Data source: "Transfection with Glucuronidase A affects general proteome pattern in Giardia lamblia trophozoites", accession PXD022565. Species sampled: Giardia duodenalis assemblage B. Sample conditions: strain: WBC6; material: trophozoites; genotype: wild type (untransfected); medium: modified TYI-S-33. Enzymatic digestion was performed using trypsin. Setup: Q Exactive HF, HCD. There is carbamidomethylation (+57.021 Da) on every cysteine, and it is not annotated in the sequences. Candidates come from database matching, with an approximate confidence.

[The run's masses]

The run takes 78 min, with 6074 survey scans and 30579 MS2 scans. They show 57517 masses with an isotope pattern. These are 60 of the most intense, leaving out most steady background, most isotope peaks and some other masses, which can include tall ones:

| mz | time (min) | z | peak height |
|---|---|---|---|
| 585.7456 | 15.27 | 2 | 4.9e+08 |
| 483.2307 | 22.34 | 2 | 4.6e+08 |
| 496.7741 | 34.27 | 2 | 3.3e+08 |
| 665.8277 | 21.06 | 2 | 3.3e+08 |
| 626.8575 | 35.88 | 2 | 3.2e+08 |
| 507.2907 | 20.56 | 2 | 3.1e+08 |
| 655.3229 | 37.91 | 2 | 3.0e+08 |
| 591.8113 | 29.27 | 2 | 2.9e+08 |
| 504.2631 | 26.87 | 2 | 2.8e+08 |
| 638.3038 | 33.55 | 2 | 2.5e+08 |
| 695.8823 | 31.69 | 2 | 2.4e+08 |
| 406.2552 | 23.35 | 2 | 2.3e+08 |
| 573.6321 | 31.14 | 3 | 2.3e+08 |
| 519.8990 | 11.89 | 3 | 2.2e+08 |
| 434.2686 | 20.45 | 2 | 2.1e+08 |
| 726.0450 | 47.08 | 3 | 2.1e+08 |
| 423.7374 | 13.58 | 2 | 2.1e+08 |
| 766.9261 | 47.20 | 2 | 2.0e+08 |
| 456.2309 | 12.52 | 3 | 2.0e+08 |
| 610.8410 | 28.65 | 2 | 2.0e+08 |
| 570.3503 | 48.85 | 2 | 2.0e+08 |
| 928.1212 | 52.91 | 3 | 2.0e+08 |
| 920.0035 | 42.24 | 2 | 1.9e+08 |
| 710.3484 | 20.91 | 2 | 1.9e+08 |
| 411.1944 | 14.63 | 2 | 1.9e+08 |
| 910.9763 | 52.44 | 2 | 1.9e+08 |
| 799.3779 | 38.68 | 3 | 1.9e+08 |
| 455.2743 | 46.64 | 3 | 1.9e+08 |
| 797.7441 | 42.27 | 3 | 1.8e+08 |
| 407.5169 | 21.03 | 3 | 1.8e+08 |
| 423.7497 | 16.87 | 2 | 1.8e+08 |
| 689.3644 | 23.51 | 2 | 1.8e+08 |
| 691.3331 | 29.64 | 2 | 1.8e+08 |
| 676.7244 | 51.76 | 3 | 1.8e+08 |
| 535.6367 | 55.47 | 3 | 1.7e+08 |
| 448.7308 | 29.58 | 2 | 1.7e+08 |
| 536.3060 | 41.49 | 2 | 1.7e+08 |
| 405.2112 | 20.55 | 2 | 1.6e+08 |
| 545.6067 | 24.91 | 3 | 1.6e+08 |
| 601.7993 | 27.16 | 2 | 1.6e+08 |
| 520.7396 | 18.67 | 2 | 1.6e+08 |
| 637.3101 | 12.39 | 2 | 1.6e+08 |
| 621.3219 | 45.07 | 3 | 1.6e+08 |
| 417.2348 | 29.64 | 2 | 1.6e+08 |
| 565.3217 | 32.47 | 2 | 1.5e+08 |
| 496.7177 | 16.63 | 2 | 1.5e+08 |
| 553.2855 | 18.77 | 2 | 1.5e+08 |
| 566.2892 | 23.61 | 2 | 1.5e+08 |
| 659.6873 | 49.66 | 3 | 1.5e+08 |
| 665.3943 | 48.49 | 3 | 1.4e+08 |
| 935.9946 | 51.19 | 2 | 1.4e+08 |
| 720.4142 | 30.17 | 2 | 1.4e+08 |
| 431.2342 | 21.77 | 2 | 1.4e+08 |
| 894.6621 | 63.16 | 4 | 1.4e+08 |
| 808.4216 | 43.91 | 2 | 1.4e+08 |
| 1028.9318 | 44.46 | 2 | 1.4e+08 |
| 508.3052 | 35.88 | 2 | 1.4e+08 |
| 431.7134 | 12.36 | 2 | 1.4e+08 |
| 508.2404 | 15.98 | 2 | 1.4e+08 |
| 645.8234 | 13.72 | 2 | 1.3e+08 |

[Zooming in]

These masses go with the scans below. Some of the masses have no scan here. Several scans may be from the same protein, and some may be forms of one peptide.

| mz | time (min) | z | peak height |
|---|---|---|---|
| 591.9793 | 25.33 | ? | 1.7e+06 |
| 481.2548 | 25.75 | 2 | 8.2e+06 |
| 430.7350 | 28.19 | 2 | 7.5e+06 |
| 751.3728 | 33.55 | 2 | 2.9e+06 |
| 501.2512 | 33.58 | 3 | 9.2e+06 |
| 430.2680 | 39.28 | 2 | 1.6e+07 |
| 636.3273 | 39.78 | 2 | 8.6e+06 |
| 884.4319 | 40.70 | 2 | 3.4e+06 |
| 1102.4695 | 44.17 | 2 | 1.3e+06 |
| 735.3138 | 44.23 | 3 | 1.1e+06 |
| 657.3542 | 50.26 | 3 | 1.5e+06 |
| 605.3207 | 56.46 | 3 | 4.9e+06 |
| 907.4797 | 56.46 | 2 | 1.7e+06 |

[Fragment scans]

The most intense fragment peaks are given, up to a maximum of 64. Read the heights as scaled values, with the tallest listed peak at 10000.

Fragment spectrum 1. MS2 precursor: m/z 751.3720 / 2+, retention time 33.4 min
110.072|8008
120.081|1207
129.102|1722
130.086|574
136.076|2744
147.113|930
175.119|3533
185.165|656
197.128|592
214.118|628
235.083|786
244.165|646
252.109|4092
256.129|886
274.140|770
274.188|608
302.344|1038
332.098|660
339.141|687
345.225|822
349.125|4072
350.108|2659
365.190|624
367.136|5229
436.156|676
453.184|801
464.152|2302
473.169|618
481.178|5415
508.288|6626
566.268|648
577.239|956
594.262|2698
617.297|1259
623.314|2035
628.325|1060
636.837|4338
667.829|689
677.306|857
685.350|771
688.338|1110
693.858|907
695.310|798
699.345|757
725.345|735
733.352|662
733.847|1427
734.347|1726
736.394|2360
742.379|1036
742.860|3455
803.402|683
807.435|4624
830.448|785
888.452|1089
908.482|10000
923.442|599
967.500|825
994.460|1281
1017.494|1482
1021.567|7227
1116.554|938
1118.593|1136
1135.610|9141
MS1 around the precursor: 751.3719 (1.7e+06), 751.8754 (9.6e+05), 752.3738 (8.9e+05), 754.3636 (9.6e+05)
Fragment annotation:
110.072: Imm-H
136.076: Imm-Y
175.119: y1
252.109: internal NH
274.188: y2
339.141: a3
345.225: y3
349.125: b3-H2O
350.108: b3-NH3
365.190: internal HNL
367.136: b3
453.184: a4
464.152: b4-NH3
481.178: b4
508.288: y4
566.268: a5
577.239: b5-NH3
594.262: b5
623.314: y5
628.325: y11-NH3²⁺
636.837: y11²⁺
677.306: b6-H2O
685.350: y12-NH3²⁺
693.858: y12²⁺
695.310: b6
736.394: y6
742.860: parent-NH3²⁺
807.435: y7
908.482: y8
994.460: b9
1021.567: y9
1118.593: y10-NH3
1135.610: y10
Possible sequences: {"DNHNLTALDYAVR": 0.99}
Source protein: Protein 21.1 (QR46_3040, A0A132NS83)

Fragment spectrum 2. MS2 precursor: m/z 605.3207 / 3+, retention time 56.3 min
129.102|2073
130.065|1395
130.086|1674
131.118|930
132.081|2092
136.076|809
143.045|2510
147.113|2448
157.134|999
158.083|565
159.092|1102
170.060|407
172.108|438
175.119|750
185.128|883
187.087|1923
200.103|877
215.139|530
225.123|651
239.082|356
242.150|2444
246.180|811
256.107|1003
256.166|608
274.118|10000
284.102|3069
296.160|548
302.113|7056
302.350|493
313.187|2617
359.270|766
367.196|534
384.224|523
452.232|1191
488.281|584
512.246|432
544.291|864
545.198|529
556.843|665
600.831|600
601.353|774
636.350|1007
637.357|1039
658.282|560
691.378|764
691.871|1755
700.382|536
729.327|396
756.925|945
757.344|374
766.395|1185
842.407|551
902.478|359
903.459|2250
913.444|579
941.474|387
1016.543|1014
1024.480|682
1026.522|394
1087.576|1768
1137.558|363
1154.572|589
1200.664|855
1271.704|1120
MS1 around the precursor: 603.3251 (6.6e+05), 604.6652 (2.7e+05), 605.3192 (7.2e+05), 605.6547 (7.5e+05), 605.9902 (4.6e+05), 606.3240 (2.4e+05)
Fragment annotation:
129.102: y1-H2O
130.086: y1-NH3
136.076: Imm-Y
147.113: y1
157.134: internal AI-CO
159.092: Imm-W
172.108: internal QA-CO
185.128: internal AI
200.103: internal QA
242.150: internal LQ
246.180: y2
256.166: internal AIA
274.118: a2
284.102: b2-H2O
302.113: b2
313.187: internal LQA
359.270: y3
384.224: internal QAIA
452.232: y7²⁺
544.291: y9²⁺
545.198: internal HEYD
600.831: y10²⁺
636.350: y11²⁺
637.357: y5
691.378: y12-H2O²⁺
691.871: y12-NH3²⁺
700.382: y12²⁺
756.925: y13²⁺
766.395: y6
903.459: y7
1016.543: y8
1087.576: y9
1200.664: y10
1271.704: y11
Possible sequences: {"DWLQAIALHEYDLVK": 0.99}
Source protein: Protein 21.1 (QR46_3040, A0A132NS83)

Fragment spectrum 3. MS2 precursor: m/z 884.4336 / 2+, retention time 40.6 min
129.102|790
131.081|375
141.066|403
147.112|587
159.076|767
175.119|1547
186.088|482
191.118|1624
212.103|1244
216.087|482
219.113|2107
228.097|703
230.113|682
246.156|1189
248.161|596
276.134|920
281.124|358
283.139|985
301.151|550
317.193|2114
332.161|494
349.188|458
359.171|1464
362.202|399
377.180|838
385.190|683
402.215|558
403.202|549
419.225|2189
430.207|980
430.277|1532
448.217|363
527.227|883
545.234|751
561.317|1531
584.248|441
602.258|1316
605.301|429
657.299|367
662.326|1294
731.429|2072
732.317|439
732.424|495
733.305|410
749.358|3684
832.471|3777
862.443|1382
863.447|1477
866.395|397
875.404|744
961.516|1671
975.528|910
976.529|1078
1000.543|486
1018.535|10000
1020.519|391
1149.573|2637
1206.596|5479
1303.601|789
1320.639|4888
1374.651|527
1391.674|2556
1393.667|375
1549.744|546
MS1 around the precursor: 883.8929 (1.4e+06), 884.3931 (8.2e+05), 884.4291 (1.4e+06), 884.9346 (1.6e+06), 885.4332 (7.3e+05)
Fragment annotation:
131.081: internal GT-CO
141.066: internal GT-H2O
159.076: internal GT
175.119: y1
186.088: internal AN
191.118: a2
212.103: internal AGT-H2O
219.113: b2
230.113: internal AGT
246.156: y2
276.134: b3
301.151: internal AGTA
317.193: y3
349.188: a4
359.171: b4-H2O
377.180: b4
403.202: internal TGLM
430.207: b5-H2O
430.277: y4
448.217: b5
545.234: b6-NH3
561.317: y5
602.258: b7-NH3
731.429: y7
732.317: b8-H2O
832.471: y8
961.516: y9
1018.535: y10
1149.573: y11
1206.596: y12
1303.601: y13-NH3
1320.639: y13
1374.651: y14-NH3
1391.674: y14
1549.744: y16
Possible sequences: {"FAGTANGMGETGLMLAAR": 0.99}
Source protein: Protein 21.1 (QR46_3040, A0A132NS83)

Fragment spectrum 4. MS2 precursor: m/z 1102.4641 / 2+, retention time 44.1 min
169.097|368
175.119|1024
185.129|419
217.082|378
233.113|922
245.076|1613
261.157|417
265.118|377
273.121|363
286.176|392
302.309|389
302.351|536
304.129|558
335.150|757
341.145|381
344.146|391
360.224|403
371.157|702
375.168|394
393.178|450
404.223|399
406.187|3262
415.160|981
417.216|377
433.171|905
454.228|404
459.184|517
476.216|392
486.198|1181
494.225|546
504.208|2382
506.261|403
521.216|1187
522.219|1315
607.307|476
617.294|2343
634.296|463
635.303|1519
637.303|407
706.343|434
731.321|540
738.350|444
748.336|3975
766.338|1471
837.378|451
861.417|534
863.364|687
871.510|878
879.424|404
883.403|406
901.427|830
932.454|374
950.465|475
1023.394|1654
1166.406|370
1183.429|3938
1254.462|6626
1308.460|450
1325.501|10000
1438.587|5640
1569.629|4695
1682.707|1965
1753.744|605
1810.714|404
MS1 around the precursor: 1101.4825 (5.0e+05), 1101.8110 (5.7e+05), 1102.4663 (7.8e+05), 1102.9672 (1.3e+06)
Fragment annotation:
175.119: y1
185.129: internal AL
265.118: internal YT
286.176: internal TAL
335.150: y2
393.178: internal GYTA
406.187: y3
417.216: internal TALM
433.171: b4-H2O
494.225: a5
504.208: b5-H2O
521.216: y4
522.219: b5
607.307: a6
617.294: b6-H2O
634.296: y5
635.303: b6
731.321: y6-NH3
738.350: a7
748.336: y6
766.338: b7
861.417: b8-H2O
863.364: y7
879.424: b8
932.454: b9-H2O
950.465: b9
1023.394: y8
1166.406: y9-NH3
1183.429: y9
1254.462: y10
1308.460: y11-NH3
1325.501: y11
1438.587: y12
1569.629: y13
1682.707: y14
1753.744: y15
Possible sequences: {"EGYTALMIAACCDNLDACR": 0.99}
Source protein: Protein 21.1 (QR46_3040, A0A132NS83)

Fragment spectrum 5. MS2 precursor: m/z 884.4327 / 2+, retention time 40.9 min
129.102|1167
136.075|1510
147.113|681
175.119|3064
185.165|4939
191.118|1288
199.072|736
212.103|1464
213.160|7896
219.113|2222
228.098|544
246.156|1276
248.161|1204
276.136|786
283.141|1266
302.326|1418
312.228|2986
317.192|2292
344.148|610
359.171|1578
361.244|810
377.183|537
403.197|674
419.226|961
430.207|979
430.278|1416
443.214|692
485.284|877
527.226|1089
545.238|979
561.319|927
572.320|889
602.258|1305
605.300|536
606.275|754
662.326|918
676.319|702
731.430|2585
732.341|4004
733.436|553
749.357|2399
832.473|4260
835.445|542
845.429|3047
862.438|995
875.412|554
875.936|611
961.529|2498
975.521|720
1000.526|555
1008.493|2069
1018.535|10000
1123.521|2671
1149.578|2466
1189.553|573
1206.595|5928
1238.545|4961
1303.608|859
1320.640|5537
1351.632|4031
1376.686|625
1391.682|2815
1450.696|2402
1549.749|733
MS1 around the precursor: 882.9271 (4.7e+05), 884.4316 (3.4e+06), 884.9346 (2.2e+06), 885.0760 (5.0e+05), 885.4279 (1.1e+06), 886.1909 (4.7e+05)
The same precursor as scan 3 and at about the same time. Recurring here: scan 3's y7, y8, y10, y11, y12, y13, y14 and y16.
Fragment annotation:
175.119: y1
191.118: a2
219.113: b2
246.156: y2
276.136: b3
317.192: y3
359.171: b4-H2O
377.183: b4
430.207: b5-H2O
430.278: y4
545.238: b6-NH3
561.319: y5
602.258: b7-NH3
731.430: y7
832.473: y8
1000.526: y10-H2O
1018.535: y10
1149.578: y11
1206.595: y12
1303.608: y13-NH3
1320.640: y13
1391.682: y14
1549.749: y16
Possible sequences: {"FAGTANGMGETGLMLAAR": 0.99}
Source protein: Protein 21.1 (QR46_3040, A0A132NS83)

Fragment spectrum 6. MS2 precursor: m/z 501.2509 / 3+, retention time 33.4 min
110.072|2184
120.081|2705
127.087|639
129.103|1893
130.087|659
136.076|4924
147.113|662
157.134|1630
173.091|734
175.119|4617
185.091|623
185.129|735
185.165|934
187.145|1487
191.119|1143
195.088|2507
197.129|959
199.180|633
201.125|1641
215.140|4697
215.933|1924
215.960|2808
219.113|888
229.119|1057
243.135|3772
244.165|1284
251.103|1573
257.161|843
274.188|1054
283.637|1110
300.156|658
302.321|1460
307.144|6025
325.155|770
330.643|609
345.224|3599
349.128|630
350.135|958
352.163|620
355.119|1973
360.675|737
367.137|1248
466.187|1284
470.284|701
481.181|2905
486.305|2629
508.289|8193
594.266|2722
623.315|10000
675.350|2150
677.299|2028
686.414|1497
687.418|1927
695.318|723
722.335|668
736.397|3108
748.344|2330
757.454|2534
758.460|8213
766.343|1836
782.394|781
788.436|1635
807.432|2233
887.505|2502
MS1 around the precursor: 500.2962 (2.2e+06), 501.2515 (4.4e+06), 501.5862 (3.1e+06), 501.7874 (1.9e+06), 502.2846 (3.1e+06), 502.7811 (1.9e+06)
Same neutral mass as scan 1, in a different charge state and at about the same time. The peaks in common include scan 1's b6, y1, y2, y3, y4, y5, y6 and y7.
Fragment annotation:
110.072: Imm-H
136.076: Imm-Y
157.134: internal AL-CO
173.091: internal TA
175.119: y1
185.129: internal AL
187.145: internal LT-CO
197.129: internal LT-H2O
201.125: internal LD-CO
215.140: internal LT
229.119: internal LD
257.161: y2-NH3
274.188: y2
300.156: internal ALD
345.224: y3
349.128: b3-H2O
350.135: internal DYA
367.137: b3
481.181: b4
508.289: y4
594.266: b5
623.315: y5
677.299: b6-H2O
695.318: b6
736.397: y6
748.344: b7-H2O
766.343: b7
807.432: y7
Possible sequences: {"DNHNLTALDYAVR": 0.99}
Source protein: Protein 21.1 (QR46_3040, A0A132NS83)

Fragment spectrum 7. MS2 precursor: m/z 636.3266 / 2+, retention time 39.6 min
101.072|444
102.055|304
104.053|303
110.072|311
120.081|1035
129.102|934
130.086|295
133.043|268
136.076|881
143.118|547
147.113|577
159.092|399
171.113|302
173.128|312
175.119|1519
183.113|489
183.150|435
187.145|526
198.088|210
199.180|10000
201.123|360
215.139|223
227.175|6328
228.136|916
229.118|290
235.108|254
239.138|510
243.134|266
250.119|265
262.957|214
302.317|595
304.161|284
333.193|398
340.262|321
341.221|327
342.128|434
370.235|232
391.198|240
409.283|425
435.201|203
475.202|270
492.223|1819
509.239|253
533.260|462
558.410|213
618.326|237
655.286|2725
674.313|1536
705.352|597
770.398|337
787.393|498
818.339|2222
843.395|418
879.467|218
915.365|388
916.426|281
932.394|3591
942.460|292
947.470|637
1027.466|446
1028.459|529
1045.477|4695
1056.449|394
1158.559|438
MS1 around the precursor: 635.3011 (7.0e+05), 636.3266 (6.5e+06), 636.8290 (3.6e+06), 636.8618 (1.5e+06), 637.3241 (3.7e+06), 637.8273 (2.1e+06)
Fragment annotation:
102.055: Imm-E
104.053: Imm-M
136.076: Imm-Y
175.119: y1
199.180: a2
227.175: b2
228.136: internal LN
304.161: y2
340.262: b3
341.221: internal LLN
391.198: internal LNY
435.201: y3
475.202: y4-NH3
492.223: y4
655.286: y5
915.365: y7-NH3
932.394: y7
1027.466: y8-H2O
1028.459: y8-NH3
1045.477: y8
1158.559: y9
Possible sequences: {"LLLNYYGMER": 0.99}
Source protein: Protein 21.1 (QR46_3040, A0A132NS83)

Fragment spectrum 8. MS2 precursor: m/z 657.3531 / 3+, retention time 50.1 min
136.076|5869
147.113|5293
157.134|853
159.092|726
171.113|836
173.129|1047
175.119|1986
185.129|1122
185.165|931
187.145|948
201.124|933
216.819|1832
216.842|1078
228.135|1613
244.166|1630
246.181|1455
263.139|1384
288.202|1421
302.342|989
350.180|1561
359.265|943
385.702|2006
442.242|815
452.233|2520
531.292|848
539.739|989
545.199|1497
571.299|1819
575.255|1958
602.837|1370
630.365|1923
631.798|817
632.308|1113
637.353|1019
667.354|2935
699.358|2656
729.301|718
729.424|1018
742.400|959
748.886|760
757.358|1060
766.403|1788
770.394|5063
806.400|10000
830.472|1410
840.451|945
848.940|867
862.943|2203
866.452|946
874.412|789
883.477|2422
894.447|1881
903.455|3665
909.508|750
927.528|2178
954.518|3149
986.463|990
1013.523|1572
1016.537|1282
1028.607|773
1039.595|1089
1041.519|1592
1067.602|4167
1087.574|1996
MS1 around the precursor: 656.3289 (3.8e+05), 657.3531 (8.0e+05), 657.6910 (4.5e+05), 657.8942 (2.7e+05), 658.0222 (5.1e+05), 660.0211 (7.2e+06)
Against scan 2, this peptide measures about 156.10 Da heavier. Recurring here: scan 2's y2, y3, y5, y6, y7, y7²⁺, y8 and y9.
Fragment annotation:
136.076: Imm-Y
147.113: y1
157.134: internal AI-CO
159.092: Imm-W
185.129: internal AI
246.181: y2
350.180: b5²⁺
359.265: y3
385.702: b6²⁺
442.242: b7²⁺
452.233: y7²⁺
545.199: internal HEYD
571.299: b4
602.837: b10²⁺
637.353: y5
667.354: b11²⁺
699.358: b5
742.400: a6
748.886: b12²⁺
766.403: y6
770.394: b6
806.400: b13²⁺
862.943: b14²⁺
866.452: b7-NH3
883.477: b7
903.455: y7
954.518: b8
1016.537: y8
1067.602: b9
1087.574: y9
Possible sequences: {"RDWLQAIALHEYDLVK": 0.99}
Source protein: Protein 21.1 (QR46_3040, A0A132NS83)

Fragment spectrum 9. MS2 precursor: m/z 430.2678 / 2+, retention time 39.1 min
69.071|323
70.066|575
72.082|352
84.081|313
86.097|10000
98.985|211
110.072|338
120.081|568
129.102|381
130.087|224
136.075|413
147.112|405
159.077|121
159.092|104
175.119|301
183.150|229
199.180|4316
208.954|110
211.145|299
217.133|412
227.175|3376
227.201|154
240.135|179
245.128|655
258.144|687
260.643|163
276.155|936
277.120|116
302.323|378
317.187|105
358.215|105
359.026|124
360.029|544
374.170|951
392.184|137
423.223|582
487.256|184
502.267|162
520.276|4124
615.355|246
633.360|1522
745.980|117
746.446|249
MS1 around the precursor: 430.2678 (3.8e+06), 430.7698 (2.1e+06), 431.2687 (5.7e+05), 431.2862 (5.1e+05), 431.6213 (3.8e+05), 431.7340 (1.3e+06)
Fragment annotation:
70.066: Imm-P
84.081: Imm-K-NH3
86.097: Imm-L/I
120.081: Imm-F
129.102: y1-H2O
130.087: y1-NH3
147.112: y1
183.150: internal IP-CO
199.180: a2
211.145: internal IP
217.133: internal PF-CO
227.175: b2
245.128: internal PF
258.144: y2-H2O
260.643: y4²⁺
276.155: y2
277.120: internal FE
317.187: y5²⁺
358.215: internal IPF
374.170: internal PFE
423.223: y3
487.256: internal IPFE
502.267: y4-H2O
520.276: y4
615.355: y5-H2O
633.360: y5
746.446: y6
Possible sequences: {"ILIPFEK": 0.98}
Source protein: Protein 21.1 (QR46_3040, A0A132NS83)

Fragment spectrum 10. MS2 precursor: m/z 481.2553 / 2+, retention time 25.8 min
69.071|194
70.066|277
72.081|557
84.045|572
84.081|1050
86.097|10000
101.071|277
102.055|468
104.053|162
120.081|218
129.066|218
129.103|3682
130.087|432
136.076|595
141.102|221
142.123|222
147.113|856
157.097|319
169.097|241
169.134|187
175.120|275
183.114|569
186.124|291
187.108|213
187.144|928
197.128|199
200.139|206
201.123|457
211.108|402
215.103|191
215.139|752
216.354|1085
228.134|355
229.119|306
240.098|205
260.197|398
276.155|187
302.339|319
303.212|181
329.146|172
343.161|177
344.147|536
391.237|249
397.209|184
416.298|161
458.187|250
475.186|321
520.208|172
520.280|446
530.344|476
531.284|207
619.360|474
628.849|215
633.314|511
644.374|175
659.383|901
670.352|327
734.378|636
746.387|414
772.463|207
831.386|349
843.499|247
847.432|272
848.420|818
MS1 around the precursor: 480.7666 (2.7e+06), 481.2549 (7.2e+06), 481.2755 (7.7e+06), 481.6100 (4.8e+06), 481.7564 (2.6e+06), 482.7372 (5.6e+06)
Fragment annotation:
72.081: Imm-V
84.045: Imm-E-H2O
84.081: Imm-K-NH3
86.097: Imm-L/I
102.055: Imm-E
104.053: Imm-M
129.103: y1-H2O
130.087: y1-NH3
147.113: y1
187.108: internal DV-CO
200.139: a2
201.123: internal VE-CO
211.108: b2-NH3
215.103: internal DV
228.134: b2
229.119: internal VE
260.197: y2
329.146: internal NDV
343.161: b3
344.147: internal DVE
391.237: y3
458.187: internal NDVE
475.186: internal DVEM
520.280: y4
734.378: y6
831.386: y7-NH3
848.420: y7
Possible sequences: {"LNDVEMIK": 0.99}
Source protein: Protein 21.1 (QR46_3040, A0A132NS83)
Probably mixed in: GKGVEQALENIRK, charge 3, m/z 481.27; its peaks: b2 186.124, y2 303.212, y3 416.298, y4 530.344, y5 659.383, b7 670.352, y6 772.463

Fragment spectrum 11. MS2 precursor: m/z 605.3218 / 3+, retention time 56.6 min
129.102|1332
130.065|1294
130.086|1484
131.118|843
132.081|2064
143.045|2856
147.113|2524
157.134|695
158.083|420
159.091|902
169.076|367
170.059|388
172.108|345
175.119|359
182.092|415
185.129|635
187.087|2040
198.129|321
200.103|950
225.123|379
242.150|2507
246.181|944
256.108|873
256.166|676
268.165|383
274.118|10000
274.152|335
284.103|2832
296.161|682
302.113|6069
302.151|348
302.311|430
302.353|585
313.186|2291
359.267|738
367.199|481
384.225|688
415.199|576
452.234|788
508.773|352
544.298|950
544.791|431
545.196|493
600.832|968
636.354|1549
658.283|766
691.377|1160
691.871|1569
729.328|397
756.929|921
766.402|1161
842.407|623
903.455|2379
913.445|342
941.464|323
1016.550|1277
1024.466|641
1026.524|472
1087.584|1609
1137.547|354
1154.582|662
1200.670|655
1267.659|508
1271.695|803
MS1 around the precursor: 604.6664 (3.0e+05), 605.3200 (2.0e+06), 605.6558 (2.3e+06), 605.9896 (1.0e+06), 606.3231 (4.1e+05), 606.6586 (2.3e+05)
Same precursor as scan 2 and at about the same time. Shared peaks include scan 2's y8, y9, y9²⁺, y10, y10²⁺, y11, y11²⁺ and y13²⁺.
Fragment annotation:
129.102: y1-H2O
130.086: y1-NH3
147.113: y1
157.134: internal AI-CO
159.091: Imm-W
172.108: internal QA-CO
185.129: internal AI
200.103: internal QA
242.150: internal LQ
246.181: y2
256.166: internal AIA
274.118: a2
284.103: b2-H2O
302.113: b2
313.186: internal LQA
359.267: y3
384.225: internal QAIA
415.199: b3
452.234: y7²⁺
508.773: y8²⁺
544.298: y9²⁺
600.832: y10²⁺
636.354: y11²⁺
691.377: y12-H2O²⁺
691.871: y12-NH3²⁺
756.929: y13²⁺
766.402: y6
903.455: y7
1016.550: y8
1087.584: y9
1200.670: y10
1271.695: y11
Possible sequences: {"DWLQAIALHEYDLVK": 0.99}
Source protein: Protein 21.1 (QR46_3040, A0A132NS83)

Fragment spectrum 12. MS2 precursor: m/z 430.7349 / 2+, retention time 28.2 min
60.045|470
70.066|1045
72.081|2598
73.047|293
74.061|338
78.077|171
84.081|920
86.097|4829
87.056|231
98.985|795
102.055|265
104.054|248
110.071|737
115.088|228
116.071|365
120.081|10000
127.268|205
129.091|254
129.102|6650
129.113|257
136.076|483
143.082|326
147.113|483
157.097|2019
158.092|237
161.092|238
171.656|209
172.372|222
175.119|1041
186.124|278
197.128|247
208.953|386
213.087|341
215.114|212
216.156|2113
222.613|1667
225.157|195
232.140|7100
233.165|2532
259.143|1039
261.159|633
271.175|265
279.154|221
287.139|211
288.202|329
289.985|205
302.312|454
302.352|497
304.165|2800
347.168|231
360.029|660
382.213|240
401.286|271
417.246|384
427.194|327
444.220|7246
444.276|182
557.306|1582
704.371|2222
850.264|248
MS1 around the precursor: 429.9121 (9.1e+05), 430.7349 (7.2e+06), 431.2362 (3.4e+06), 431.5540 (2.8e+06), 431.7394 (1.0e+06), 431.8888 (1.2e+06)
Fragment annotation:
70.066: Imm-P
72.081: Imm-V
86.097: Imm-L/I
120.081: Imm-F
129.102: a2
129.113: Imm-R
157.097: b2
158.092: y1-NH3
175.119: y1
213.087: internal PD
215.114: y2-NH3
222.613: y4²⁺
232.140: y2
233.165: internal FL-CO
261.159: internal FL
279.154: y5²⁺
304.165: b3
347.168: y3
417.246: b4
427.194: y4-NH3
444.220: y4
557.306: y5
704.371: y6
Possible sequences: {"GVFLPDGR": 0.99}
Source protein: Protein 21.1 (QR46_3040, A0A132NS83)

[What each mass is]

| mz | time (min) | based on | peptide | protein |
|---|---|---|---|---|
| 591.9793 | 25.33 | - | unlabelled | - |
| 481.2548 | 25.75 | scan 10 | LNDVEMIK | Protein 21.1 (A0A132NS83) |
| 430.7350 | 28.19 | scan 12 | GVFLPDGR | Protein 21.1 (A0A132NS83) |
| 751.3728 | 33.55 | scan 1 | DNHNLTALDYAVR | Protein 21.1 (A0A132NS83) |
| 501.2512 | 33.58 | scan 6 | DNHNLTALDYAVR | Protein 21.1 (A0A132NS83) |
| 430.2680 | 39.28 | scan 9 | ILIPFEK | Protein 21.1 (A0A132NS83) |
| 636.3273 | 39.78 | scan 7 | LLLNYYGMER | Protein 21.1 (A0A132NS83) |
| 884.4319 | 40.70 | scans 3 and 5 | FAGTANGMGETGLMLAAR | Protein 21.1 (A0A132NS83) |
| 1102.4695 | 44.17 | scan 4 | EGYTALMIAACCDNLDACR | Protein 21.1 (A0A132NS83) |
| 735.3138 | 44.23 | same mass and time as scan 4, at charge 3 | EGYTALMIAACCDNLDACR | Protein 21.1 (A0A132NS83) |
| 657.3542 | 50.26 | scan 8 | RDWLQAIALHEYDLVK | Protein 21.1 (A0A132NS83) |
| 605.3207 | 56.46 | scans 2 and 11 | DWLQAIALHEYDLVK | Protein 21.1 (A0A132NS83) |
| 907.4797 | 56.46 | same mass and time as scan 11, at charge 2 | DWLQAIALHEYDLVK | Protein 21.1 (A0A132NS83) |

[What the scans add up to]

- Scans 1, 2, 3, 4, 5, 6, 7, 8, 9, 10, 11 and 12: 9 peptides of Protein 21.1 (QR46_3040, A0A132NS83). These scans cover residues 48-63, 69-94, 107-140 and 157-179 of its 721 residues.